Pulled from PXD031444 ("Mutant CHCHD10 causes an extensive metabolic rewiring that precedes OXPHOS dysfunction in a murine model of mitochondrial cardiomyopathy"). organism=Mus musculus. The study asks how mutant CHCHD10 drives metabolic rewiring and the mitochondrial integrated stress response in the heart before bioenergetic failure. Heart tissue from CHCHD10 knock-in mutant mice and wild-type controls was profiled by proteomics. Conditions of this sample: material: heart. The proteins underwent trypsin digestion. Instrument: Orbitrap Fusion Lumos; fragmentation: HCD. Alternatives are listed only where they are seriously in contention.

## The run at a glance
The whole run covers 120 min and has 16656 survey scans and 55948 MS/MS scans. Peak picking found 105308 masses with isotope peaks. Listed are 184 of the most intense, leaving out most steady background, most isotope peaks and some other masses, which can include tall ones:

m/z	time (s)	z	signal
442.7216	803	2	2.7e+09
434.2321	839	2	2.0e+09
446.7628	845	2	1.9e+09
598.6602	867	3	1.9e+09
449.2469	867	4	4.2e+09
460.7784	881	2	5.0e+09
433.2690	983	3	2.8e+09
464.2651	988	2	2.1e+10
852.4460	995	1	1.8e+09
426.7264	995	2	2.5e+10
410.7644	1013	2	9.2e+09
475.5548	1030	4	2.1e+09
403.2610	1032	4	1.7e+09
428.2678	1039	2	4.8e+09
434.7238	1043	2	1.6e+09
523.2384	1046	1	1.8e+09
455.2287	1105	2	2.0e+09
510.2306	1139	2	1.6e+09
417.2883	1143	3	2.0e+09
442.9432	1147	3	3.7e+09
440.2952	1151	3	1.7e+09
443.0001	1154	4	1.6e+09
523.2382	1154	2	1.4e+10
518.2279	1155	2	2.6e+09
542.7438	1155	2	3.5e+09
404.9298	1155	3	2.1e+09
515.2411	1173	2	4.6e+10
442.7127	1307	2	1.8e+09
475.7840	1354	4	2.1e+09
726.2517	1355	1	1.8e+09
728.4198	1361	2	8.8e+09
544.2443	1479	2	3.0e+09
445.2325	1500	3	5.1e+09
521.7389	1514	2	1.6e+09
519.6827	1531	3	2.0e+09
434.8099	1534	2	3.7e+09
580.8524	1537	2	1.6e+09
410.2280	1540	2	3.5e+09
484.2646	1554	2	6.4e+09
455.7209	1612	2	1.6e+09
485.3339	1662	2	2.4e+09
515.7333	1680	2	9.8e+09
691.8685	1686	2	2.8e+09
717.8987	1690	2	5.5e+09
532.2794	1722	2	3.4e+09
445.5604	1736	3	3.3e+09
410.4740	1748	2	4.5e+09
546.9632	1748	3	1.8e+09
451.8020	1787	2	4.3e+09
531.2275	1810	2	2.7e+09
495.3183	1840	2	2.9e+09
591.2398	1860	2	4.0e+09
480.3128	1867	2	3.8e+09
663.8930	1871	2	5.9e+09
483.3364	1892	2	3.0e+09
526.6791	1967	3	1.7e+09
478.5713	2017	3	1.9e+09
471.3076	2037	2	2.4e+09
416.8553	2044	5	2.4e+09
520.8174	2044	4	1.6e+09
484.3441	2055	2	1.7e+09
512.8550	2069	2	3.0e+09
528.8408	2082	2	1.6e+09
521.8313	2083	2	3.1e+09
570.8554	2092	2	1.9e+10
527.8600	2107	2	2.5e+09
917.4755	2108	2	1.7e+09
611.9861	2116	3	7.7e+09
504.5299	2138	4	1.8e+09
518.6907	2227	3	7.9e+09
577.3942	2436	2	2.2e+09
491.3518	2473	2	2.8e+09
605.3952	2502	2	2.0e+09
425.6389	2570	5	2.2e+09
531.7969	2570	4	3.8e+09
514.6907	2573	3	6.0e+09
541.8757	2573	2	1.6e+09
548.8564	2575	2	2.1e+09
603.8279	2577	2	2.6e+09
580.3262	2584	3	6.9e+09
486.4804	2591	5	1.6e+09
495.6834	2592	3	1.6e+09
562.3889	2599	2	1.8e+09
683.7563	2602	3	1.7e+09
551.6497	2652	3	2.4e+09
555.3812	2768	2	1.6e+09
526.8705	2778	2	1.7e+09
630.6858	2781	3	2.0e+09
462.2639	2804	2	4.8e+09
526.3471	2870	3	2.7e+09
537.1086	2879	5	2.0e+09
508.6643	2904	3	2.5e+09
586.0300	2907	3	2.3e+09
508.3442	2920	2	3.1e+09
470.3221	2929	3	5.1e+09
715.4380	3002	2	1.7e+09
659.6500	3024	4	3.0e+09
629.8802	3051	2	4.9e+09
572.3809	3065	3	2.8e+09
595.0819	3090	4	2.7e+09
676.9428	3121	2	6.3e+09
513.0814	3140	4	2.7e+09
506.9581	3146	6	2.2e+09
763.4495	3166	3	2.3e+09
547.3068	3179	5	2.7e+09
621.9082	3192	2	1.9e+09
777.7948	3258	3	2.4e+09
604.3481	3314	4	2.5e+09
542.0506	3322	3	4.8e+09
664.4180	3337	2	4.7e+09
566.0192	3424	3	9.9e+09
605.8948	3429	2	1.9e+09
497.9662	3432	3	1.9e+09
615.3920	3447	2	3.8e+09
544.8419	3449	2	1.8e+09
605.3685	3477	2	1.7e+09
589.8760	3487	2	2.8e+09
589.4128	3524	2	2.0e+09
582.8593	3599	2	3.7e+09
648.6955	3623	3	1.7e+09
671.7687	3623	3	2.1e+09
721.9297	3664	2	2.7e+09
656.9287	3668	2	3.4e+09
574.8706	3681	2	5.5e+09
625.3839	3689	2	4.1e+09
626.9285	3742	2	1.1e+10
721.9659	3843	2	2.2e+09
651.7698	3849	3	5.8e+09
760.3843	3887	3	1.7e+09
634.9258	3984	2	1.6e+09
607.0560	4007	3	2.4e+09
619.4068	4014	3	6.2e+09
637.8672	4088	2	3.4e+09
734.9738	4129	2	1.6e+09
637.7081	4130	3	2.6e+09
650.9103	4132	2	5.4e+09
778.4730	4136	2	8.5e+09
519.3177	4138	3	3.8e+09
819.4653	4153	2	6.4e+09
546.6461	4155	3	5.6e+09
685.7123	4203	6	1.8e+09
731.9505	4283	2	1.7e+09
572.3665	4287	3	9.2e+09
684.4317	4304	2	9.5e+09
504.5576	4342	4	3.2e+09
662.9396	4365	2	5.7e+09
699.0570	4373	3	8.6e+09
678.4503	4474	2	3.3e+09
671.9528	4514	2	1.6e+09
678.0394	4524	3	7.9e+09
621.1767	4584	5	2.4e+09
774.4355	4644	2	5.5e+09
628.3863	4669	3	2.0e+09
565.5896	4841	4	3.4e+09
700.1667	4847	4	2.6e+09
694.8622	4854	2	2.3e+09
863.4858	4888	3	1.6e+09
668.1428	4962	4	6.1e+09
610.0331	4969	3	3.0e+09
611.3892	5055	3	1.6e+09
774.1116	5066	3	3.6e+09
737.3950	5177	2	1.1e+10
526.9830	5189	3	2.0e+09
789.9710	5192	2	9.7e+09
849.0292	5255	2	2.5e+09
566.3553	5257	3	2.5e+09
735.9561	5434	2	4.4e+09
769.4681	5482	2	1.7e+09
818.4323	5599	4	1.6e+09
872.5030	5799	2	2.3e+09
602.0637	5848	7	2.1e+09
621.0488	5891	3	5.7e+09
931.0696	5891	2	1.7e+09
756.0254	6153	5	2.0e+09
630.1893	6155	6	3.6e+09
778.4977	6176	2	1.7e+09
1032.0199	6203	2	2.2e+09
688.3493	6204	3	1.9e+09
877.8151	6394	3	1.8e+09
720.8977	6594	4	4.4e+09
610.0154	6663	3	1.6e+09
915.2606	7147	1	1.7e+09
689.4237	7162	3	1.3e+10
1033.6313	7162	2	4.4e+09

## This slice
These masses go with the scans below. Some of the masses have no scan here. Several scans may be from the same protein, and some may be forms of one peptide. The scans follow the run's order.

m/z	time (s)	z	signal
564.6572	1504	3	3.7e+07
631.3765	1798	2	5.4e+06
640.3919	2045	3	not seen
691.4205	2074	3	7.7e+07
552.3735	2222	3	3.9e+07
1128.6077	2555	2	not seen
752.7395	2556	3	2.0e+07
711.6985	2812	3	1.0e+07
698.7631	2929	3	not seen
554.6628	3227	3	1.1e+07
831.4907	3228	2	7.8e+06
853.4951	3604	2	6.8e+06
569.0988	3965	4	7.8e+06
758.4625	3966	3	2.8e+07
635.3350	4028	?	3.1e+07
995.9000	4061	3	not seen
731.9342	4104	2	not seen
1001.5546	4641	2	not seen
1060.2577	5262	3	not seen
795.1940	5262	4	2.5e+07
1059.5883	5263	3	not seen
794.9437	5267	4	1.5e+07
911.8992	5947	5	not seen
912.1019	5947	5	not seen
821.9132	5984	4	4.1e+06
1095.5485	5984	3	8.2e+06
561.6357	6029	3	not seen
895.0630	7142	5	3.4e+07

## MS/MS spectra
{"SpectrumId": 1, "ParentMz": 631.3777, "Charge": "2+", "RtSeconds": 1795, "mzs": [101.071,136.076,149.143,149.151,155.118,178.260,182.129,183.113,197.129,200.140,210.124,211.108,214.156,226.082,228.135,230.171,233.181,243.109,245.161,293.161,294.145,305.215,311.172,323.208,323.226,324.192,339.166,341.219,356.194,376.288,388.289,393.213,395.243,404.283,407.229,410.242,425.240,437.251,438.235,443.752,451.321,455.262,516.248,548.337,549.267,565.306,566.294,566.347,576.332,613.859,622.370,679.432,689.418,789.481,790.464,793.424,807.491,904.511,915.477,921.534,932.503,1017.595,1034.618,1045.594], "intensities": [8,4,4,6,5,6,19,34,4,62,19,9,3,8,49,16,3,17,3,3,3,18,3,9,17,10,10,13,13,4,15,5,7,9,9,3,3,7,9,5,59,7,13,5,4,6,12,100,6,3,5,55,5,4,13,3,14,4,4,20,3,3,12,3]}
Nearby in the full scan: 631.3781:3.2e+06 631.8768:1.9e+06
Shortlist:
* QVLNQIDK(tmtpro) - 99%
From: Alpha-2-HS-glycoprotein (Ahsg, P29699)
Explained peaks:
- 101.07: a1
- 200.14: a2
- 210.12: b2-H2O
- 211.11: b2-NH3
- 228.14: b2
- 243.11: internal NQ
- 305.22: intact tag
- 323.21: b3-H2O
- 324.19: b3-NH3
- 341.22: b3
- 356.19: internal LNQ
- 395.24: y4-H2O++
- 437.25: b4-H2O
- 438.24: b4-NH3
- 451.32: y1
- 455.26: b4
- 548.34: y2-H2O
- 565.31: b5-H2O
- 566.29: b5-NH3
- 566.35: y2
- 622.37: precursor-H2O++
- 679.43: y3
- 789.48: y4-H2O
- 790.46: y4-NH3
- 793.42: b7-H2O
- 807.49: y4
- 904.51: y5-NH3
- 921.53: y5
- 1017.60: y6-NH3
- 1034.62: y6

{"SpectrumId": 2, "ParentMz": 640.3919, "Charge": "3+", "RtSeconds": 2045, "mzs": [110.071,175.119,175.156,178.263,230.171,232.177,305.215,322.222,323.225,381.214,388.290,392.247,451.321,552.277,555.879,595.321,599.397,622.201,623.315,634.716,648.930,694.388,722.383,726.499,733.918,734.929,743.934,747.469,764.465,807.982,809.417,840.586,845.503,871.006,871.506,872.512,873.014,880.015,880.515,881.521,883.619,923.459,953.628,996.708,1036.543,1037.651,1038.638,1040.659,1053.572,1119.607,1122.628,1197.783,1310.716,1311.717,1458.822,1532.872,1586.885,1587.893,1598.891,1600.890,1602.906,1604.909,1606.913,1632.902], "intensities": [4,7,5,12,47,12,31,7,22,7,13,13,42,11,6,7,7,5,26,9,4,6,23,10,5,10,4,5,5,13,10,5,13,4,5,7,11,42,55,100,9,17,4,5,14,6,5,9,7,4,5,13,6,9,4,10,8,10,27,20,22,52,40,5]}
Shortlist:
* (tmtpro)-SC(cam)AVSNLK(tmtpro)K(tmtpro) - 99%
From: Mitochondrial 10-formyltetrahydrofolate dehydrogenase (Aldh1l2, Q8K009)
Explained peaks:
- 305.22: intact tag
- 392.25: b1
- 451.32: y1
- 552.28: b2
- 555.88: y4++
- 595.32: a3
- 599.40: y5++
- 623.32: b3
- 634.72: precursor-NH3+++
- 648.93: y6++
- 694.39: a4
- 722.38: b4
- 734.93: b8++
- 747.47: internal SNLK(tmtpro)
- 764.47: y8++
- 809.42: b5
- 883.62: y2
- 923.46: b6
- 996.71: y3
- 1036.54: b7
- 1197.78: y5

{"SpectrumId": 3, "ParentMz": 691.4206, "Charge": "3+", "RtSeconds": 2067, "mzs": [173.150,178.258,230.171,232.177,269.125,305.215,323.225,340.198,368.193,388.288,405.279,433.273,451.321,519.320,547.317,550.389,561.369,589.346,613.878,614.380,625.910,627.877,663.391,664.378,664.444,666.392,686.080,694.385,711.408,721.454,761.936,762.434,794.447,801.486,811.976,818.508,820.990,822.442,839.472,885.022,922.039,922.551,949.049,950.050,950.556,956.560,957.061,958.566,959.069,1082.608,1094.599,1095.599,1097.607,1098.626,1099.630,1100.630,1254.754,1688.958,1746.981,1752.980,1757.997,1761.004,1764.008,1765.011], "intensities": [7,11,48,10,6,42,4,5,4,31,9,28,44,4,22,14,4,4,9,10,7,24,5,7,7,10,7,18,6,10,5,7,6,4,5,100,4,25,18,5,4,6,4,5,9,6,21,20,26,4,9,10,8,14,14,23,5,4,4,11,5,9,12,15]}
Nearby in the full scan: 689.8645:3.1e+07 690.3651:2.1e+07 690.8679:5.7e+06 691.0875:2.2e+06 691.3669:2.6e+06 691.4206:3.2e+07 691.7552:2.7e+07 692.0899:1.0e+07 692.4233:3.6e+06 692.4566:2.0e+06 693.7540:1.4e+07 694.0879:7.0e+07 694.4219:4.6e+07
Shortlist:
* (tmtpro)-QNFQK(tmtpro)PGNVK(tmtpro) - 99%
From: MICOS complex subunit Mic26 (Apoo, Q9DCZ4)
Explained peaks:
- 269.13: internal PGN
- 305.22: intact tag
- 368.19: internal PGNV
- 405.28: a1
- 433.27: b1
- 451.32: y1
- 519.32: a2
- 547.32: b2
- 550.39: y2
- 561.37: internal QK(tmtpro)
- 625.91: y6++
- 627.88: b5++
- 666.39: a3
- 694.39: b3
- 721.45: y4
- 761.94: b8++
- 762.43: b8++ 13C
- 794.45: a4
- 801.49: y5-NH3
- 811.98: y9-NH3++
- 818.51: y5
- 822.44: b4
- 1254.75: b5

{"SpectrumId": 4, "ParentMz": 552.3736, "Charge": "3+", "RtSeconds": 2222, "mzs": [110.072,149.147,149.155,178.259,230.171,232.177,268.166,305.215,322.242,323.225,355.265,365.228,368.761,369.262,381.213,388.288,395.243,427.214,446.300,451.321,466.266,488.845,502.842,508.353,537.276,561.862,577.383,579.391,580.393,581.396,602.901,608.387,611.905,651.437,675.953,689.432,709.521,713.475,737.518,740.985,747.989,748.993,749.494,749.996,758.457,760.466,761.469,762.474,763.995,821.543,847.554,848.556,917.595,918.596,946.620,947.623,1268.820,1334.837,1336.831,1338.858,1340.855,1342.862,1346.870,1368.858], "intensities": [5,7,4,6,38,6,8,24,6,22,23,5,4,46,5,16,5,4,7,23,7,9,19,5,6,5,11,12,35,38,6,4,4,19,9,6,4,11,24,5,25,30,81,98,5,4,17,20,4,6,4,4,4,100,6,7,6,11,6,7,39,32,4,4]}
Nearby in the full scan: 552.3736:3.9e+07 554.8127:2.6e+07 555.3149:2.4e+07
Shortlist:
* (tmtpro)-K(tmtpro)PGLVTK(tmtpro) - 98%
From: Mitochondrial 10-formyltetrahydrofolate dehydrogenase (Aldh1l2, Q8K009)
Explained peaks:
- 268.17: internal PGL
- 305.22: intact tag
- 369.26: b1++
- 446.30: b3++
- 451.32: y1
- 502.84: b4++
- 602.90: b6++
- 651.44: y3
- 709.52: a1
- 737.52: b1
- 821.54: y5
- 918.60: y6

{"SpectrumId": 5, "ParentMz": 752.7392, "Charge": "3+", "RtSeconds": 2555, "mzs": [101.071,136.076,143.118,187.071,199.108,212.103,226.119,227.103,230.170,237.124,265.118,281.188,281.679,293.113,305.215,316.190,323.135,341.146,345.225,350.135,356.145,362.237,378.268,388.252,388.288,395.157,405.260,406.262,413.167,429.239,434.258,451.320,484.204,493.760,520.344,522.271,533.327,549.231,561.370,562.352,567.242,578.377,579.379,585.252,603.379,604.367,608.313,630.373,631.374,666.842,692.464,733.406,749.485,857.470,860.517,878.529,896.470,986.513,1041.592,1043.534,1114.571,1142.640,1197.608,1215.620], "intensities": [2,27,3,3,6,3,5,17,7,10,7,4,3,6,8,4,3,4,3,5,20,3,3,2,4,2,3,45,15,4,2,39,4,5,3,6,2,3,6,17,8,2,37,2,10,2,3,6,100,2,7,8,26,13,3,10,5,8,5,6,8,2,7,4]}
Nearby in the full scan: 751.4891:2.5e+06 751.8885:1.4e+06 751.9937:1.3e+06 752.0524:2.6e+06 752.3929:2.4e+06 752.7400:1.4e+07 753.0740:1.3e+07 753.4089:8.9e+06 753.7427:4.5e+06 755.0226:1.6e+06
Shortlist:
* (tmtpro)-TPQPEEGATYEGIQK(tmtpro) - 99%
From: Mitochondrial 10-formyltetrahydrofolate dehydrogenase (Aldh1l2, Q8K009)
Explained peaks:
- 101.07: imm. Q
- 136.08: imm. Y
- 187.07: internal EG
- 199.11: internal PE-CO
- 226.12: internal PQ
- 227.10: internal PE
- 237.12: internal TY-CO
- 265.12: internal TY
- 281.68: y2-NH3++
- 293.11: internal YE
- 305.22: intact tag
- 350.14: internal YEG
- 356.15: internal PEE
- 378.27: a1
- 406.26: b1
- 413.17: internal PEEG
- 451.32: y1
- 484.20: internal QPEE
- 561.37: y2-H2O
- 562.35: y2-NH3
- 579.38: y2
- 585.25: internal PEEGAT
- 603.38: a3
- 631.37: b3
- 692.46: y3
- 749.49: y4
- 857.47: b5
- 860.52: y5-H2O
- 878.53: y5
- 986.51: b6
- 1041.59: y6
- 1043.53: b7
- 1114.57: b8
- 1142.64: y7
- 1197.61: b9-H2O
- 1215.62: b9

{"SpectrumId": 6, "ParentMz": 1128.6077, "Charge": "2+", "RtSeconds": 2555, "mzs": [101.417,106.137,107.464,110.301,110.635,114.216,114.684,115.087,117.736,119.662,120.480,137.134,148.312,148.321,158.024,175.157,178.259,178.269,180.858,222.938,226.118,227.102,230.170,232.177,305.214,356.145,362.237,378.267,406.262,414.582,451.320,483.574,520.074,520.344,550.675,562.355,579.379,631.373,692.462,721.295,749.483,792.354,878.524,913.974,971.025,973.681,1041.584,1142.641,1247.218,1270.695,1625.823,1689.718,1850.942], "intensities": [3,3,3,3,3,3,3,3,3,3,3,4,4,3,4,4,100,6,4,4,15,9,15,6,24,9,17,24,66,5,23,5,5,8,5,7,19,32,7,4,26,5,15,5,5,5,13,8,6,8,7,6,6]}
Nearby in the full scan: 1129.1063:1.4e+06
Same neutral mass as scan 5, in a different charge state and at about the same time. Recurring here: that scan's b3, y1, y2, y3, y4, y5, y6 and y7.
Shortlist:
* (tmtpro)-TPQPEEGATYEGIQK(tmtpro) - 99%
From: Mitochondrial 10-formyltetrahydrofolate dehydrogenase (Aldh1l2, Q8K009)
Explained peaks:
- 226.12: internal PQ
- 227.10: internal PE
- 305.21: intact tag
- 356.15: internal PEE
- 378.27: a1
- 406.26: b1
- 451.32: y1
- 562.36: y2-NH3
- 579.38: y2
- 631.37: b3
- 692.46: y3
- 749.48: y4
- 878.52: y5
- 1041.58: y6
- 1142.64: y7
- 1270.70: y9
- 1625.82: y12
- 1850.94: y14

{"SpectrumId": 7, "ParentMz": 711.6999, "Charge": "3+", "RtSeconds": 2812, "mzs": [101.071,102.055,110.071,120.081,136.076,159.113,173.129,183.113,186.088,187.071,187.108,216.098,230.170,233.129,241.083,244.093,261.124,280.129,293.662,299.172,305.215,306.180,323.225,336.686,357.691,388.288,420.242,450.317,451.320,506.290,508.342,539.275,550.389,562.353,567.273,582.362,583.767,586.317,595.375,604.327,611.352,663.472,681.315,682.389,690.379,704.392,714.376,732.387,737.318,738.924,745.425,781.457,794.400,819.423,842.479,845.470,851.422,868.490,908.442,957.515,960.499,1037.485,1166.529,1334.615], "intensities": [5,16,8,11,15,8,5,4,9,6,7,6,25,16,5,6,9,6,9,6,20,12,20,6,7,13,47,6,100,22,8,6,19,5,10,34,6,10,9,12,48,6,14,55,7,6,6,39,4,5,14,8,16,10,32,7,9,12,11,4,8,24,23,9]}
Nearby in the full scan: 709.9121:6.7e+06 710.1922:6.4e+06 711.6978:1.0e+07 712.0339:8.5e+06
Shortlist:
* ANLMHNLGGEEVSVAC(cam)K(tmtpro) - 99%
From: Alpha-2-HS-glycoprotein (Ahsg, P29699)
Explained peaks:
- 102.06: imm. E
- 110.07: imm. H
- 159.11: internal VS-CO
- 186.09: b2
- 187.07: internal GE
- 187.11: internal VS
- 244.09: internal GGE
- 299.17: b3
- 305.22: intact tag
- 306.18: y2++
- 451.32: y1
- 539.28: a5
- 567.27: b5
- 583.77: b11++
- 611.35: y2
- 681.32: b6
- 682.39: y3
- 781.46: y4
- 794.40: b7
- 851.42: b8
- 868.49: y5
- 908.44: b9
- 1037.49: b10
- 1166.53: b11
- 1334.62: b13-H2O

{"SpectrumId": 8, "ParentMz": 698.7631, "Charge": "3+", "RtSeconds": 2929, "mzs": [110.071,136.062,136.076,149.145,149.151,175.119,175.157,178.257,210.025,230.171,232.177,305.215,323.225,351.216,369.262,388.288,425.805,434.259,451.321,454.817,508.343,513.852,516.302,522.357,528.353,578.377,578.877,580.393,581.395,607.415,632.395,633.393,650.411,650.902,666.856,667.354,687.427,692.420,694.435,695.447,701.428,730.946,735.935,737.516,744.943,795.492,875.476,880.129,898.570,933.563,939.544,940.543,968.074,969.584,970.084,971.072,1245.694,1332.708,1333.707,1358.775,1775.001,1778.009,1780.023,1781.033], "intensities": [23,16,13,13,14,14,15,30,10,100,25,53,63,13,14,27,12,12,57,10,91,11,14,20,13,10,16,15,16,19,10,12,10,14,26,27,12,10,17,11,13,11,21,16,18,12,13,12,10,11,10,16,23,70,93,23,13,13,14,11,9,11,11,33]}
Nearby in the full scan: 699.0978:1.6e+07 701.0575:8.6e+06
Shortlist:
* (tmtpro)-K(tmtpro)LGFTGSTSVGK(tmtpro) - 99%
From: Mitochondrial 10-formyltetrahydrofolate dehydrogenase (Aldh1l2, Q8K009)
Explained peaks:
- 305.22: intact tag
- 369.26: b1++
- 425.81: b2++
- 451.32: y1
- 508.34: y2
- 578.38: b5++
- 607.42: y3
- 692.42: b8-NH3++
- 694.44: y4
- 735.94: b9-NH3++
- 737.52: b1
- 795.49: y5
- 939.54: y7

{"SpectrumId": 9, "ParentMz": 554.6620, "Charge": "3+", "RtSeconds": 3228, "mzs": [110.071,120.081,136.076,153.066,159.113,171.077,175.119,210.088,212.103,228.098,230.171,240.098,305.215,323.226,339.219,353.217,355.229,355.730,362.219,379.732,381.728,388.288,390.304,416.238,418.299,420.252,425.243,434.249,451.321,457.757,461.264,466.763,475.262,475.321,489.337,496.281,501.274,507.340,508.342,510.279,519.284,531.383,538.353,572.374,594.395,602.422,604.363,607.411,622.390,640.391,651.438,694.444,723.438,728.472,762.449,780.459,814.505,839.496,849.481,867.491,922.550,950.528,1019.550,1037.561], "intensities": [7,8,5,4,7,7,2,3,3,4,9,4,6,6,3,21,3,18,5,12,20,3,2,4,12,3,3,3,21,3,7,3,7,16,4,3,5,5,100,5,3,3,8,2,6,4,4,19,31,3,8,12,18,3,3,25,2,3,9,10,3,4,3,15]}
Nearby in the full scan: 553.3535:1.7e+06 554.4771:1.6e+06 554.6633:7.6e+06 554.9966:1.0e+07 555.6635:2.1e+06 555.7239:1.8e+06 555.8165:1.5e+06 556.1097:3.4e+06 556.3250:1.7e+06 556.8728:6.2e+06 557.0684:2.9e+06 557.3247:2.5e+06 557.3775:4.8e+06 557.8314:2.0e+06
Compared with scan 8, the neutral mass is about 432.30 Da lighter. Shared peaks include that scan's y1, y2, y3 and y4.
Shortlist:
* (tmtpro)-LGFTGSTSVGK(tmtpro) - 99%
From: Mitochondrial 10-formyltetrahydrofolate dehydrogenase (Aldh1l2, Q8K009)
Explained peaks:
- 120.08: imm. F
- 305.22: intact tag
- 390.30: a1
- 418.30: b1
- 451.32: y1
- 475.32: b2
- 508.34: y2
- 594.40: a3
- 607.41: y3
- 622.39: b3
- 694.44: y4
- 723.44: b4
- 762.45: b5-H2O
- 780.46: b5
- 839.50: a6
- 849.48: b6-H2O
- 867.49: b6
- 950.53: b7-H2O
- 1037.56: b8-H2O

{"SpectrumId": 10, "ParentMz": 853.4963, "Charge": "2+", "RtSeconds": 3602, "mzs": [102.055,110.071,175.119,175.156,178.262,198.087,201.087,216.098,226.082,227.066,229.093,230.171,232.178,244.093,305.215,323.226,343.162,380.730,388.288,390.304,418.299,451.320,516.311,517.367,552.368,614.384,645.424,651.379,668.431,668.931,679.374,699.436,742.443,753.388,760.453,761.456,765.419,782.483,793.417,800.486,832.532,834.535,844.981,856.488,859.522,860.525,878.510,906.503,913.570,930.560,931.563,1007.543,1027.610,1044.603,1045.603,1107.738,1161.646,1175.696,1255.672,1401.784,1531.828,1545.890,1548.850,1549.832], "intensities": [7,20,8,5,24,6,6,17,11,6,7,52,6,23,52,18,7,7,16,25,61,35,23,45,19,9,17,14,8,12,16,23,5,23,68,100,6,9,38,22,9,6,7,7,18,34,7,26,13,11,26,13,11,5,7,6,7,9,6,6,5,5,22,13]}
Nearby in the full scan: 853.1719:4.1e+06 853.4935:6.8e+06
Shortlist:
* (tmtpro)-PNYNLTFTK(tmtpro) - 99%
From: Mitochondrial 10-formyltetrahydrofolate dehydrogenase (Aldh1l2, Q8K009)
Explained peaks:
- 305.22: intact tag
- 451.32: y1
- 516.31: b2
- 552.37: y2
- 651.38: a3
- 679.37: b3
- 699.44: y3
- 765.42: a4
- 782.48: y4-H2O
- 793.42: b4
- 800.49: y4
- 844.98: precursor-NH3++
- 878.51: a5
- 906.50: b5
- 913.57: y5
- 1007.54: b6
- 1027.61: y6
- 1255.67: b8

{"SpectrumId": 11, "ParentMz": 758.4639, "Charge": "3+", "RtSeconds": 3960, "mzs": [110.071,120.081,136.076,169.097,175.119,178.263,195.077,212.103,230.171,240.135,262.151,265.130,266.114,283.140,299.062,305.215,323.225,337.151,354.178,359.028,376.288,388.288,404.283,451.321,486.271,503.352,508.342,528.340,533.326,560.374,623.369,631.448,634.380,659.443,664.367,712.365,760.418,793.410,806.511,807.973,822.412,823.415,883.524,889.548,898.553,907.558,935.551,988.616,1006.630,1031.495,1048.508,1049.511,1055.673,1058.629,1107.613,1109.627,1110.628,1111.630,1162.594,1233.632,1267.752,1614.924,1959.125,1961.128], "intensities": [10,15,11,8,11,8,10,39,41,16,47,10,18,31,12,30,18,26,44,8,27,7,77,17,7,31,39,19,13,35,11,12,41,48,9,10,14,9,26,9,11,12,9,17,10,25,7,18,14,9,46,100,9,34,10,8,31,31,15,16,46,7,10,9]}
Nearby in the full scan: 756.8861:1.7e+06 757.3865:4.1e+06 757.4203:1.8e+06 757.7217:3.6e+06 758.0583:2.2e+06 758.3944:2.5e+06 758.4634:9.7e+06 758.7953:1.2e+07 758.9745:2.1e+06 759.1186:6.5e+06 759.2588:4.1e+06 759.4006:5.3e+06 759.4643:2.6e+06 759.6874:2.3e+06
Shortlist:
* (tmtpro)-VVGVFTVPDK(tmtpro)DGK(tmtpro) - 99%
From: Mitochondrial 10-formyltetrahydrofolate dehydrogenase (Aldh1l2, Q8K009)
Explained peaks:
- 120.08: imm. F
- 305.22: intact tag
- 376.29: a1
- 404.28: b1
- 451.32: y1
- 503.35: b2
- 508.34: y2
- 528.34: y4++
- 560.37: b3
- 623.37: y3
- 631.45: a4
- 634.38: y6++
- 659.44: b4
- 760.42: internal PDK(tmtpro)D
- 806.51: b5
- 807.97: y9++
- 883.52: b11++
- 889.55: b6-H2O
- 907.56: b6
- 935.55: y12++
- 988.62: b7-H2O
- 1006.63: b7
- 1055.67: y4
- 1267.75: y6
- 1614.92: y9

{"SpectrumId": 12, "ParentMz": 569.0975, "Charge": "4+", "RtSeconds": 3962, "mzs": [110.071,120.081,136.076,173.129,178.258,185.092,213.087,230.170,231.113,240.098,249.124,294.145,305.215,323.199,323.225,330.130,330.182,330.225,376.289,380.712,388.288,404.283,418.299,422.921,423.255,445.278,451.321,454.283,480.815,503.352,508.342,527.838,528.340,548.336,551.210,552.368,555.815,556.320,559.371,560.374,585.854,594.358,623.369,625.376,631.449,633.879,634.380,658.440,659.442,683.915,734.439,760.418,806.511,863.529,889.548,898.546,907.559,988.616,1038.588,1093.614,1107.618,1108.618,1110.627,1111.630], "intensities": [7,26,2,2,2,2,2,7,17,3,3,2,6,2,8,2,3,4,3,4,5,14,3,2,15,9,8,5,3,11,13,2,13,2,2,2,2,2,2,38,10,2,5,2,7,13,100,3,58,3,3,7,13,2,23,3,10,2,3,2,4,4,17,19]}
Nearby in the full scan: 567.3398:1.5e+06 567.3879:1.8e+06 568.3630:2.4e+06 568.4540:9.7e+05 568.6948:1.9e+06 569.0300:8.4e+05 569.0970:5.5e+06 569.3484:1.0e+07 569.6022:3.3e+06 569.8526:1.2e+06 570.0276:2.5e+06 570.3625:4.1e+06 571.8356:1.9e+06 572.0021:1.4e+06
Same neutral mass as scan 11, at another charge and at about the same time. The peaks in common include that scan's b4, b5, b6, y1, y2, y3, y4++ and y6++.
Shortlist:
* (tmtpro)-VVGVFTVPDK(tmtpro)DGK(tmtpro) - 99%
From: Mitochondrial 10-formyltetrahydrofolate dehydrogenase (Aldh1l2, Q8K009)
Explained peaks:
- 120.08: imm. F
- 185.09: internal PD-CO
- 213.09: internal PD
- 231.11: internal FT-H2O
- 249.12: internal FT
- 305.22: intact tag
- 376.29: a1
- 404.28: b1
- 423.26: y6+++
- 451.32: y1
- 503.35: b2
- 508.34: y2
- 528.34: y4++
- 548.34: internal DK(tmtpro)
- 560.37: b3
- 585.85: y5++
- 623.37: y3
- 625.38: y6-H2O++
- 631.45: a4
- 634.38: y6++
- 659.44: b4
- 683.92: y7++
- 734.44: y8++
- 760.42: internal PDK(tmtpro)D
- 806.51: b5
- 889.55: b6-H2O
- 907.56: b6
- 988.62: b7-H2O

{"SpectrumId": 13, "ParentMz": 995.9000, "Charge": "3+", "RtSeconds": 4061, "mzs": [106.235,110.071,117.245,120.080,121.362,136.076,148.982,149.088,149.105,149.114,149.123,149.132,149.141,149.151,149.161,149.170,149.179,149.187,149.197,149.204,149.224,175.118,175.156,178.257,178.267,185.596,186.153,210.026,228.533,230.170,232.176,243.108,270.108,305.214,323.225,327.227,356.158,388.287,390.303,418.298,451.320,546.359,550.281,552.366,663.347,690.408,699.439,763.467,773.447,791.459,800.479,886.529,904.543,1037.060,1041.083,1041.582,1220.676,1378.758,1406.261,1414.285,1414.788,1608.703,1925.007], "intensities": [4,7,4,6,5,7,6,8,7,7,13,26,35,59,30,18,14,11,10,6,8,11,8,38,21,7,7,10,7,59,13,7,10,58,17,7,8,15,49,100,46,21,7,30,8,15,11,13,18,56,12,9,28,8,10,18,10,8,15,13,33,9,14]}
Shortlist:
* (tmtpro)-IQGSTIPINQARPNYNLTFTK(tmtpro) at M+1 - 45%
* (tmtpro)-IQGSTIPIN(deam)QARPNYNLTFTK(tmtpro) - 15%
* (tmtpro)-IQGSTIPINQARPNYN(deam)LTFTK(tmtpro) - 10%
* (tmtpro)-IQGSTIPINQARPN(deam)YNLTFTK(tmtpro) - 10%
* something else - 20%
A deamidated peptide is hard to tell from a heavier isotope of the unmodified one.
From: Mitochondrial 10-formyltetrahydrofolate dehydrogenase (Aldh1l2, Q8K009)
Explained peaks under the best match:
- 120.08: imm. F
- 136.08: imm. Y
- 305.21: intact tag
- 390.30: a1
- 418.30: b1
- 451.32: y1
- 546.36: b2
- 552.37: y2
- 690.41: b4
- 699.44: y3
- 763.47: a5
- 773.45: b5-H2O
- 791.46: b5
- 800.48: y4
- 886.53: b6-H2O
- 904.54: b6
- 1041.08: y15++
- 1041.58: y15++ 13C

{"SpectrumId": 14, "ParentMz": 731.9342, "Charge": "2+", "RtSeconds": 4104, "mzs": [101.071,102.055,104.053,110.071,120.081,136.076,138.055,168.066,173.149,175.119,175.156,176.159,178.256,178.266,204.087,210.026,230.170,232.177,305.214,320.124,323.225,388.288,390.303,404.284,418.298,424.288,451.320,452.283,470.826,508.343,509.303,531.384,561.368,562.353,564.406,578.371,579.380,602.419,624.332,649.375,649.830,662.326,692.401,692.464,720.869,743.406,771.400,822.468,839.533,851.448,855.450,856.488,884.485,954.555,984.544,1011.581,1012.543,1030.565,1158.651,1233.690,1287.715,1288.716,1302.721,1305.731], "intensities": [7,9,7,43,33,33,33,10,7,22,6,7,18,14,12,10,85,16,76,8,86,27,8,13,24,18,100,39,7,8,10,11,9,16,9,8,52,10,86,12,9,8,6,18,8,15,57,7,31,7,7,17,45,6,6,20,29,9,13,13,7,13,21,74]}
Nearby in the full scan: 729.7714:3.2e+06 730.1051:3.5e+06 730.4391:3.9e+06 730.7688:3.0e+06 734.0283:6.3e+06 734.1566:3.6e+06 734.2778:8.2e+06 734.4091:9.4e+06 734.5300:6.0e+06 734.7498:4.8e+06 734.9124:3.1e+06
Shortlist:
* (tmtpro)-FGDFIQK(tmtpro) - 99%
From: Mitochondrial 10-formyltetrahydrofolate dehydrogenase (Aldh1l2, Q8K009)
Explained peaks:
- 101.07: imm. Q
- 120.08: imm. F
- 305.21: intact tag
- 320.12: internal GDF
- 424.29: a1
- 451.32: y1
- 452.28: b1
- 509.30: b2
- 561.37: y2-H2O
- 562.35: y2-NH3
- 579.38: y2
- 624.33: b3
- 692.46: y3
- 743.41: a4
- 771.40: b4
- 839.53: y4
- 856.49: a5
- 884.49: b5
- 954.56: y5
- 984.54: a6
- 1011.58: y6
- 1012.54: b6

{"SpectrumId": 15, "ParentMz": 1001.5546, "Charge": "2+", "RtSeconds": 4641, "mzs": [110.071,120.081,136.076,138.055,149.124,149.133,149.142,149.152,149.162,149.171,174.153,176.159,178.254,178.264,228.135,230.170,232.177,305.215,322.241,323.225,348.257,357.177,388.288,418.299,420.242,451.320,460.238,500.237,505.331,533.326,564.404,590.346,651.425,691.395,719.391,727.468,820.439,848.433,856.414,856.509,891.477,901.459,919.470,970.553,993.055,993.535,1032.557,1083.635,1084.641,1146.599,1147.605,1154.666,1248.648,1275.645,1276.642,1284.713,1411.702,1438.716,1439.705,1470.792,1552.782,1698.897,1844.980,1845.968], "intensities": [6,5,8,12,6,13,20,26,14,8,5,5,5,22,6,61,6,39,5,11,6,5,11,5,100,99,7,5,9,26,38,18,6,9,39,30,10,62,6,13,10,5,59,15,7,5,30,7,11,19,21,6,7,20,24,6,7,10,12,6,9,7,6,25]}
Shortlist:
* (tmtpro)-DLGEEALNEYLK(tmtpro) - 99%
From: Mitochondrial 10-formyltetrahydrofolate dehydrogenase (Aldh1l2, Q8K009)
Explained peaks:
- 136.08: imm. Y
- 228.14: internal LN
- 305.22: intact tag
- 357.18: internal LNE
- 420.24: b1
- 451.32: y1
- 505.33: a2
- 533.33: b2
- 564.40: y2
- 590.35: b3
- 691.40: a4
- 719.39: b4
- 727.47: y3
- 820.44: a5
- 848.43: b5
- 856.51: y4
- 891.48: a6
- 901.46: b6-H2O
- 919.47: b6
- 970.55: y5
- 1032.56: b7
- 1083.64: y6
- 1146.60: b8
- 1147.61: b8 13C
- 1154.67: y7
- 1275.65: b9
- 1276.64: b9 13C
- 1438.72: b10

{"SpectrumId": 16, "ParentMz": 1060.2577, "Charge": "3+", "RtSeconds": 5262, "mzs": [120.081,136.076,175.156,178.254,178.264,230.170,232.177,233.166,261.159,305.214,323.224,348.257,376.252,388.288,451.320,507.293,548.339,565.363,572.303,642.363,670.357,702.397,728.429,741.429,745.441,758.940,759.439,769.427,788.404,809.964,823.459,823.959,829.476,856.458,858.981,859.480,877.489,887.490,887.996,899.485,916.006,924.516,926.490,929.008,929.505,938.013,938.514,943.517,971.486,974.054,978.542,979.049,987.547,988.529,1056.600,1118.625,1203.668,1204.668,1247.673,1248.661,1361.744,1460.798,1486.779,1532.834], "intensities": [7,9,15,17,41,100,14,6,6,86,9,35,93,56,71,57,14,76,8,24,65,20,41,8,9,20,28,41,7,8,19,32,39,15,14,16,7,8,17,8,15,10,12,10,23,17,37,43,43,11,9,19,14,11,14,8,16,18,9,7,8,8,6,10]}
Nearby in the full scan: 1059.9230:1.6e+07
Shortlist:
* (tmtpro)-AMYVSDK(tmtpro)LEAGTVFINTYNK(tmtpro) at M+2 - 99%
From: Mitochondrial 10-formyltetrahydrofolate dehydrogenase (Aldh1l2, Q8K009)
Explained peaks:
- 120.08: imm. F
- 136.08: imm. Y
- 233.17: internal FI-CO
- 261.16: internal FI
- 305.21: intact tag
- 348.26: a1
- 376.25: b1
- 451.32: y1
- 507.29: b2
- 548.34: y2-NH3
- 565.36: y2
- 642.36: a3
- 670.36: b3
- 702.40: b7++
- 728.43: y3
- 741.43: a4
- 758.94: b8++
- 759.44: b8++ 13C
- 769.43: b4
- 823.46: b9++
- 823.96: b9++ 13C
- 829.48: y4
- 856.46: b5
- 858.98: b10++
- 859.48: b10++ 13C
- 887.49: b11++
- 888.00: b11++ 13C
- 926.49: y5-NH3
- 929.01: b12-H2O++
- 929.51: b12-NH3++
- 938.01: b12++
- 938.51: b12++ 13C
- 943.52: y5
- 971.49: b6
- 978.54: b13-H2O++
- 979.05: b13-H2O++ 13C
- 987.55: b13++
- 1056.60: y6
- 1203.67: y7
- 1204.67: y16++
- 1460.80: y10

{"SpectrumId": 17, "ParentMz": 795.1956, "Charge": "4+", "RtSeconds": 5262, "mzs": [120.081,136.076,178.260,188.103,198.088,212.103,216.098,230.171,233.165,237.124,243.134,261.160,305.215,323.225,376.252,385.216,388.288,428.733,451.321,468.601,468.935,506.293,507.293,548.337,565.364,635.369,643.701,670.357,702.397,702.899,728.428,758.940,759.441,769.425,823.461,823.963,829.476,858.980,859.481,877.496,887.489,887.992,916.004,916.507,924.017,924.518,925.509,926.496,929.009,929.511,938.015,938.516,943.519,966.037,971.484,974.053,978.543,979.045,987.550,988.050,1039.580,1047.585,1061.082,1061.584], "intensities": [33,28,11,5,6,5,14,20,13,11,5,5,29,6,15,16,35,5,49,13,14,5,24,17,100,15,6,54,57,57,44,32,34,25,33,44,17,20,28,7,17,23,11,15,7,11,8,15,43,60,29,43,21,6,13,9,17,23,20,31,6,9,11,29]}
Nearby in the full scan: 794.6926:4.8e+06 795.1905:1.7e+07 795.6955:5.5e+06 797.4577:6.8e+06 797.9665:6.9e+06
Shortlist:
* (tmtpro)-AMYVSDK(tmtpro)LEAGTVFINTYNK(tmtpro) at M+1 - 99%
From: Mitochondrial 10-formyltetrahydrofolate dehydrogenase (Aldh1l2, Q8K009)
Explained peaks:
- 120.08: imm. F
- 136.08: imm. Y
- 188.10: internal NT-CO
- 198.09: internal NT-H2O
- 216.10: internal NT
- 233.17: internal FI-CO
- 243.13: internal LE
- 261.16: internal FI
- 305.22: intact tag
- 376.25: b1
- 451.32: y1
- 507.29: b2
- 548.34: y2-NH3
- 565.36: y2
- 635.37: internal SDK(tmtpro)
- 670.36: b3
- 702.40: b7++
- 702.90: b7++ 13C
- 728.43: y3
- 758.94: b8++
- 759.44: b8++ 13C
- 769.43: b4
- 823.46: b9++
- 823.96: b9++ 13C
- 829.48: y4
- 858.98: b10++
- 859.48: b10++ 13C
- 887.49: b11++
- 887.99: b11++ 13C
- 925.51: y5-H2O
- 926.50: y5-NH3
- 929.01: b12-H2O++
- 929.51: b12-H2O++ 13C
- 938.02: b12++
- 938.52: b12++ 13C
- 943.52: y5
- 971.48: b6
- 978.54: b13-H2O++
- 979.05: b13-NH3++
- 987.55: b13++
- 988.05: b13++ 13C
- 1039.58: y6-NH3
- 1061.08: b14++
- 1061.58: b14++ 13C

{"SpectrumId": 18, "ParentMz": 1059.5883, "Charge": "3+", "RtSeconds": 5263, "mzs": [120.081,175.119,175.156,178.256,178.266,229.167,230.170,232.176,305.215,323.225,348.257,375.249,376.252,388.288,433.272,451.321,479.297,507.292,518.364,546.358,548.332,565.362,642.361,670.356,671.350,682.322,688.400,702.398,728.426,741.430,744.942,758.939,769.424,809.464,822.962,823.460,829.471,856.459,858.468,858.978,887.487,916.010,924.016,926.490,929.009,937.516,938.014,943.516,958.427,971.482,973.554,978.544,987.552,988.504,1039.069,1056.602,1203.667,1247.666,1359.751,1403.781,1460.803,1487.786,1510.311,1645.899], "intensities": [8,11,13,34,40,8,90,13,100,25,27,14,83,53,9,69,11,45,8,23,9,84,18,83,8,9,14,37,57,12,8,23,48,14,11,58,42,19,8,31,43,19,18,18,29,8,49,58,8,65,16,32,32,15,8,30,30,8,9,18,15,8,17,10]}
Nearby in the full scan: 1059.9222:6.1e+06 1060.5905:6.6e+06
Shortlist:
* (tmtpro)-AMYVSDK(tmtpro)LEAGTVFINTYNK(tmtpro) - 99%
From: Mitochondrial 10-formyltetrahydrofolate dehydrogenase (Aldh1l2, Q8K009)
Explained peaks:
- 120.08: imm. F
- 305.22: intact tag
- 348.26: a1
- 376.25: b1
- 451.32: y1
- 479.30: a2
- 507.29: b2
- 548.33: y2-NH3
- 565.36: y2
- 642.36: a3
- 670.36: b3
- 702.40: b7++
- 728.43: y3
- 741.43: a4
- 758.94: b8++
- 769.42: b4
- 823.46: b9++
- 829.47: y4
- 856.46: b5
- 858.98: b10++
- 887.49: b11++
- 926.49: y5-NH3
- 929.01: b12-H2O++
- 938.01: b12++
- 943.52: y5
- 971.48: b6
- 978.54: b13-H2O++
- 987.55: b13++
- 1056.60: y6
- 1203.67: y7
- 1403.78: b7
- 1460.80: y10
- 1645.90: b9

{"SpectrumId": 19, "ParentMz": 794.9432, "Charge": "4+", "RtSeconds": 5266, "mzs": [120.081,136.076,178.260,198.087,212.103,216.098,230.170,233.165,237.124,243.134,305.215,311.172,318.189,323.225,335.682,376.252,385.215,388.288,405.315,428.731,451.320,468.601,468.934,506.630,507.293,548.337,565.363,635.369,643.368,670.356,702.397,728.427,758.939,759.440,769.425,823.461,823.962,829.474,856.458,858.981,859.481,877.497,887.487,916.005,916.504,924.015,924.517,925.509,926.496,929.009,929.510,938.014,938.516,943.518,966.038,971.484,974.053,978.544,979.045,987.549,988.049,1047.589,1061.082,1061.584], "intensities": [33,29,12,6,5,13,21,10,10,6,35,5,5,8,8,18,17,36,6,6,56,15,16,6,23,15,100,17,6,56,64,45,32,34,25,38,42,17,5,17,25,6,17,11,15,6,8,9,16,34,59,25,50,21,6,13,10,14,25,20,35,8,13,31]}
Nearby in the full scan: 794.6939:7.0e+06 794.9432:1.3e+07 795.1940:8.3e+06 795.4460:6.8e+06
The same neutral mass as scan 18, at another charge and at about the same time. The peaks in common include that scan's b11++, b12++, b13++, y1, y2, y3, y4 and y5.
Shortlist:
* (tmtpro)-AMYVSDK(tmtpro)LEAGTVFINTYNK(tmtpro) - 99%
From: Mitochondrial 10-formyltetrahydrofolate dehydrogenase (Aldh1l2, Q8K009)
Explained peaks:
- 120.08: imm. F
- 136.08: imm. Y
- 198.09: internal NT-H2O
- 216.10: internal NT
- 243.13: internal LE
- 305.22: intact tag
- 376.25: b1
- 451.32: y1
- 507.29: b2
- 548.34: y2-NH3
- 565.36: y2
- 635.37: internal SDK(tmtpro)
- 670.36: b3
- 702.40: b7++
- 728.43: y3
- 758.94: b8++
- 759.44: b8++ 13C
- 769.43: b4
- 823.46: b9++
- 823.96: b9++ 13C
- 829.47: y4
- 856.46: b5
- 858.98: b10++
- 859.48: b10++ 13C
- 887.49: b11++
- 925.51: y5-H2O
- 926.50: y5-NH3
- 929.01: b12-H2O++
- 929.51: b12-H2O++ 13C
- 938.01: b12++
- 938.52: b12++ 13C
- 943.52: y5
- 971.48: b6
- 978.54: b13-H2O++
- 979.05: b13-H2O++ 13C
- 987.55: b13++
- 988.05: b13++ 13C
- 1061.08: b14++
- 1061.58: b14++ 13C

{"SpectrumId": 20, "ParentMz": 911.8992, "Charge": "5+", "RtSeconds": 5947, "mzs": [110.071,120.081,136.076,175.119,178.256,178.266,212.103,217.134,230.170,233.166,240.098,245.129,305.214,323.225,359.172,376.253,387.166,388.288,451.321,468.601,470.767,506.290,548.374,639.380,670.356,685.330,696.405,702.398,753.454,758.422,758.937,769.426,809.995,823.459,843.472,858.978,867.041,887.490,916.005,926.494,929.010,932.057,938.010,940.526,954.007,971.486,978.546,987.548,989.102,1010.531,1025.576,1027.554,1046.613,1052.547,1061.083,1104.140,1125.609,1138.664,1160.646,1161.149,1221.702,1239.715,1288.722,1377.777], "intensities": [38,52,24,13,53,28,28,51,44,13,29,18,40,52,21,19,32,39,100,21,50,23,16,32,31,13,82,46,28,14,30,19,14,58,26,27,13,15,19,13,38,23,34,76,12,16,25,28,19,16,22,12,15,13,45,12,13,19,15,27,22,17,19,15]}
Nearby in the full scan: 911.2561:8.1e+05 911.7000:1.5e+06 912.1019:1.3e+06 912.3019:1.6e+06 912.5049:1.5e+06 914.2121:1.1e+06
Compared with scan 19, this peptide measures about 1378.72 Da heavier. Recurring here: that scan's b8++, b9++, b10++, b11++, b12++, b13++, b14++ and y1.
Shortlist:
* (tmtpro)-AMYVSDK(tmtpro)LEAGTVFINTYNK(tmtpro)TDVAAPFGGMK(tmtpro) - 99%
From: Mitochondrial 10-formyltetrahydrofolate dehydrogenase (Aldh1l2, Q8K009)
Explained peaks:
- 120.08: imm. F
- 136.08: imm. Y
- 217.13: internal PF-CO
- 245.13: internal PF
- 305.21: intact tag
- 359.17: internal PFGG
- 376.25: b1
- 451.32: y1
- 470.77: y6++
- 506.29: y7++
- 639.38: y3
- 670.36: b3
- 696.41: y4
- 702.40: b7++
- 758.94: b8++
- 769.43: b4
- 823.46: b9++
- 843.47: y5
- 858.98: b10++
- 887.49: b11++
- 929.01: b12-H2O++
- 938.01: b12++
- 940.53: y6
- 971.49: b6
- 978.55: b13-H2O++
- 987.55: b13++
- 1061.08: b14++
- 1125.61: b22+++

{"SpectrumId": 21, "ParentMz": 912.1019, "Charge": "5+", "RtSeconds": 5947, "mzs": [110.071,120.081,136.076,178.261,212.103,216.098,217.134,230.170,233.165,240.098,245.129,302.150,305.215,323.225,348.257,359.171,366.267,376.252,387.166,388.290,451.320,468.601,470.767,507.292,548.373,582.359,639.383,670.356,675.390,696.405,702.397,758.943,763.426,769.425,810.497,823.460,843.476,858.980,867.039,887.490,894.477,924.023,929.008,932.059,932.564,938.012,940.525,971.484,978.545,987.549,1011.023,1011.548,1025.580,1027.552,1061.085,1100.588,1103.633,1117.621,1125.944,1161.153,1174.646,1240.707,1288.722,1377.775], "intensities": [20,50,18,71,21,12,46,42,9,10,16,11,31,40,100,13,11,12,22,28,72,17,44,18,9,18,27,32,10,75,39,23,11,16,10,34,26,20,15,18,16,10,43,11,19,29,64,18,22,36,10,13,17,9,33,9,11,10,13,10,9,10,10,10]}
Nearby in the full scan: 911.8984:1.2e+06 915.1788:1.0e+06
Shortlist:
* (tmtpro)-AMYVSDK(tmtpro)LEAGTVFINTYNK(tmtpro)TDVAAPFGGMK(tmtpro) at M+1 - 90%
* (tmtpro)-AMYVSDK(tmtpro)LEAGTVFINTYN(deam)K(tmtpro)TDVAAPFGGMK(tmtpro) - 5%
A deamidated peptide is hard to tell from a heavier isotope of the unmodified one.
From: Mitochondrial 10-formyltetrahydrofolate dehydrogenase (Aldh1l2, Q8K009)
Explained peaks under the best match:
- 120.08: imm. F
- 136.08: imm. Y
- 216.10: internal NT
- 217.13: internal PF-CO
- 245.13: internal PF
- 302.15: internal PFG
- 305.22: intact tag
- 348.26: a1
- 359.17: internal PFGG
- 376.25: b1
- 451.32: y1
- 470.77: y6++
- 507.29: b2
- 582.36: y2
- 639.38: y3
- 670.36: b3
- 696.41: y4
- 702.40: b7++
- 758.94: b8++
- 763.43: internal NK(tmtpro)TD
- 769.43: b4
- 823.46: b9++
- 843.48: y5
- 858.98: b10++
- 887.49: b11++
- 929.01: b12-H2O++
- 938.01: b12++
- 940.53: y6
- 971.48: b6
- 978.55: b13-H2O++
- 987.55: b13++
- 1061.09: b14++
- 1117.62: b15++
- 1174.65: b16++

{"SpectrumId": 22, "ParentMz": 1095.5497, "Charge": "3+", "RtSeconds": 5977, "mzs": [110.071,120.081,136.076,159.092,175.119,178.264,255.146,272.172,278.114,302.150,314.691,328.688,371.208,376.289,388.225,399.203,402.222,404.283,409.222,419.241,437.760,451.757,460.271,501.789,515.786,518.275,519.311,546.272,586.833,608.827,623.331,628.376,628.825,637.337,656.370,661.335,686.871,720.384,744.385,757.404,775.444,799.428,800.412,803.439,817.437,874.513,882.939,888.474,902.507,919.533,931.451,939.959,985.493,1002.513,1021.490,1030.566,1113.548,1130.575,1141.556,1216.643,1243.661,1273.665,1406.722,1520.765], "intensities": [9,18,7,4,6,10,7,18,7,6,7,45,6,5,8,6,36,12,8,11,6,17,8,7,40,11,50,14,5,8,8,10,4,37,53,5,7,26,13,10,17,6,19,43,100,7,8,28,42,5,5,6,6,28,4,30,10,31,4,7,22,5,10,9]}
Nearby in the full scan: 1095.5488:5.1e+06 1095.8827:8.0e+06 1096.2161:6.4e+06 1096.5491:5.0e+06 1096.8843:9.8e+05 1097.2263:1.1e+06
Shortlist:
* (tmtpro)-VDHFVQWGVDNYNYLQNAPPGFFPR - 99%
From: MICOS complex subunit Mic26 (Apoo, Q9DCZ4)
Explained peaks:
- 110.07: imm. H
- 120.08: imm. F
- 136.08: imm. Y
- 159.09: imm. W
- 175.12: y1
- 255.15: y2-NH3
- 272.17: y2
- 278.11: internal NY
- 302.15: internal PGF
- 328.69: b3++
- 376.29: a1
- 399.20: internal PPGF
- 402.22: b4++
- 404.28: b1
- 409.22: y7++
- 419.24: y3
- 451.76: b5++
- 515.79: b6++
- 519.31: b2
- 546.27: internal PPGFF
- 608.83: b7++
- 623.33: y5
- 628.38: a3
- 628.83: b8-NH3++
- 637.34: b8++
- 656.37: b3
- 686.87: b9++
- 720.38: y6
- 744.39: b10++
- 775.44: a4
- 800.41: y7-NH3
- 803.44: b4
- 817.44: y7
- 874.51: a5
- 882.94: b12++
- 888.47: y8
- 902.51: b5
- 931.45: b13-NH3++
- 939.96: b13++
- 985.49: y9-NH3
- 1002.51: y9
- 1021.49: b14++
- 1030.57: b6
- 1113.55: y10-NH3
- 1130.58: y10
- 1216.64: b7
- 1243.66: y11
- 1273.67: b8
- 1406.72: y12
- 1520.77: y13

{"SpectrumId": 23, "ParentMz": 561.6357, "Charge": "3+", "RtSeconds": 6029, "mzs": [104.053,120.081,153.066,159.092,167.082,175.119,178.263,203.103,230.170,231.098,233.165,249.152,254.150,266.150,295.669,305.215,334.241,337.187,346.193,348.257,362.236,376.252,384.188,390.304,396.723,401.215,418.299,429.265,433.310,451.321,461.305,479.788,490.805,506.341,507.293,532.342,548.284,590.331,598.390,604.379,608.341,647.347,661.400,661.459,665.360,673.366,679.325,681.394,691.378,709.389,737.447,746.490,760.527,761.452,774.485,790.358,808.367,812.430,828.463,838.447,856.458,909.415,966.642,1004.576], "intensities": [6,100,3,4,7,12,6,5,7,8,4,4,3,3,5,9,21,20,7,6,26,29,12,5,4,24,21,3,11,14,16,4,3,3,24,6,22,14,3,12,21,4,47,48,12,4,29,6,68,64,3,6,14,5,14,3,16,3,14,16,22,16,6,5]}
Shortlist:
* (tmtpro)-LWGLTEMFPER - 99%
From: Mitochondrial import receptor subunit TOM22 homolog (Tomm22, Q9CPQ3)
Explained peaks:
- 104.05: imm. M
- 120.08: imm. F
- 159.09: imm. W
- 175.12: y1
- 305.22: intact tag
- 384.19: y3-NH3
- 390.30: a1
- 401.22: y3
- 418.30: b1
- 548.28: y4
- 604.38: b2
- 661.40: b3
- 679.33: y5
- 746.49: a4
- 774.49: b4
- 790.36: y6-H2O
- 808.37: y6
- 909.42: y7
- 1004.58: b6

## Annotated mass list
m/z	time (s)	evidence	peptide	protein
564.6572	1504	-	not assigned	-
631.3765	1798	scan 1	QVLNQIDK(tmtpro)	Ahsg
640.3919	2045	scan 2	(tmtpro)-SC(cam)AVSNLK(tmtpro)K(tmtpro)	Aldh1l2
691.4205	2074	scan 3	(tmtpro)-QNFQK(tmtpro)PGNVK(tmtpro)	Apoo
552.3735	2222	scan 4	(tmtpro)-K(tmtpro)PGLVTK(tmtpro)	Aldh1l2
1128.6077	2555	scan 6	(tmtpro)-TPQPEEGATYEGIQK(tmtpro)	Aldh1l2
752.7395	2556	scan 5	(tmtpro)-TPQPEEGATYEGIQK(tmtpro)	Aldh1l2
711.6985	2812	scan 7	ANLMHNLGGEEVSVAC(cam)K(tmtpro)	Ahsg
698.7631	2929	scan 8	(tmtpro)-K(tmtpro)LGFTGSTSVGK(tmtpro)	Aldh1l2
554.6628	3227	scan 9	(tmtpro)-LGFTGSTSVGK(tmtpro)	Aldh1l2
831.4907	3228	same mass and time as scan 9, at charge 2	(tmtpro)-LGFTGSTSVGK(tmtpro)	Aldh1l2
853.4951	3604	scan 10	(tmtpro)-PNYNLTFTK(tmtpro)	Aldh1l2
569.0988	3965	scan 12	(tmtpro)-VVGVFTVPDK(tmtpro)DGK(tmtpro)	Aldh1l2
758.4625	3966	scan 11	(tmtpro)-VVGVFTVPDK(tmtpro)DGK(tmtpro)	Aldh1l2
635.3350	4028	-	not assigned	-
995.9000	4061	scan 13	(tmtpro)-IQGSTIPINQARPNYNLTFTK(tmtpro) at M+1 (uncertain)	Aldh1l2
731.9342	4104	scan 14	(tmtpro)-FGDFIQK(tmtpro)	Aldh1l2
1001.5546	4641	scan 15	(tmtpro)-DLGEEALNEYLK(tmtpro)	Aldh1l2
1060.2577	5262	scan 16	(tmtpro)-AMYVSDK(tmtpro)LEAGTVFINTYNK(tmtpro) at M+2	Aldh1l2
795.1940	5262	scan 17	(tmtpro)-AMYVSDK(tmtpro)LEAGTVFINTYNK(tmtpro) at M+1	Aldh1l2
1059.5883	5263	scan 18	(tmtpro)-AMYVSDK(tmtpro)LEAGTVFINTYNK(tmtpro)	Aldh1l2
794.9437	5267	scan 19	(tmtpro)-AMYVSDK(tmtpro)LEAGTVFINTYNK(tmtpro)	Aldh1l2
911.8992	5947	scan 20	(tmtpro)-AMYVSDK(tmtpro)LEAGTVFINTYNK(tmtpro)TDVAAPFGGMK(tmtpro)	Aldh1l2
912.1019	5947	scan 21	(tmtpro)-AMYVSDK(tmtpro)LEAGTVFINTYNK(tmtpro)TDVAAPFGGMK(tmtpro) at M+1	Aldh1l2
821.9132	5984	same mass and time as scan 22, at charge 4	(tmtpro)-VDHFVQWGVDNYNYLQNAPPGFFPR	Apoo
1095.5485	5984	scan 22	(tmtpro)-VDHFVQWGVDNYNYLQNAPPGFFPR	Apoo
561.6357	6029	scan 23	(tmtpro)-LWGLTEMFPER	Tomm22
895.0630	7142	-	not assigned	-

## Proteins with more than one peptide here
- Scans 1 and 7: 2 peptides of Alpha-2-HS-glycoprotein (Ahsg, P29699). These scans cover residues 58-65 and 232-248 of its 345 residues.
- Scans 2, 4, 5, 6, 8, 9, 10, 11, 12, 13, 14, 15, 16, 17, 18, 19, 20 and 21: 12 peptides of Mitochondrial 10-formyltetrahydrofolate dehydrogenase (Aldh1l2, Q8K009). These scans cover residues 48-60, 213-227, 289-295, 405-411, 561-581, 666-677, 682-690, 867-897 and 904-915 of its 923 residues.
- Scans 3 and 22: 2 peptides of MICOS complex subunit Mic26 (Apoo, Q9DCZ4). These scans cover residues 89-113 and 183-192 of its 198 residues.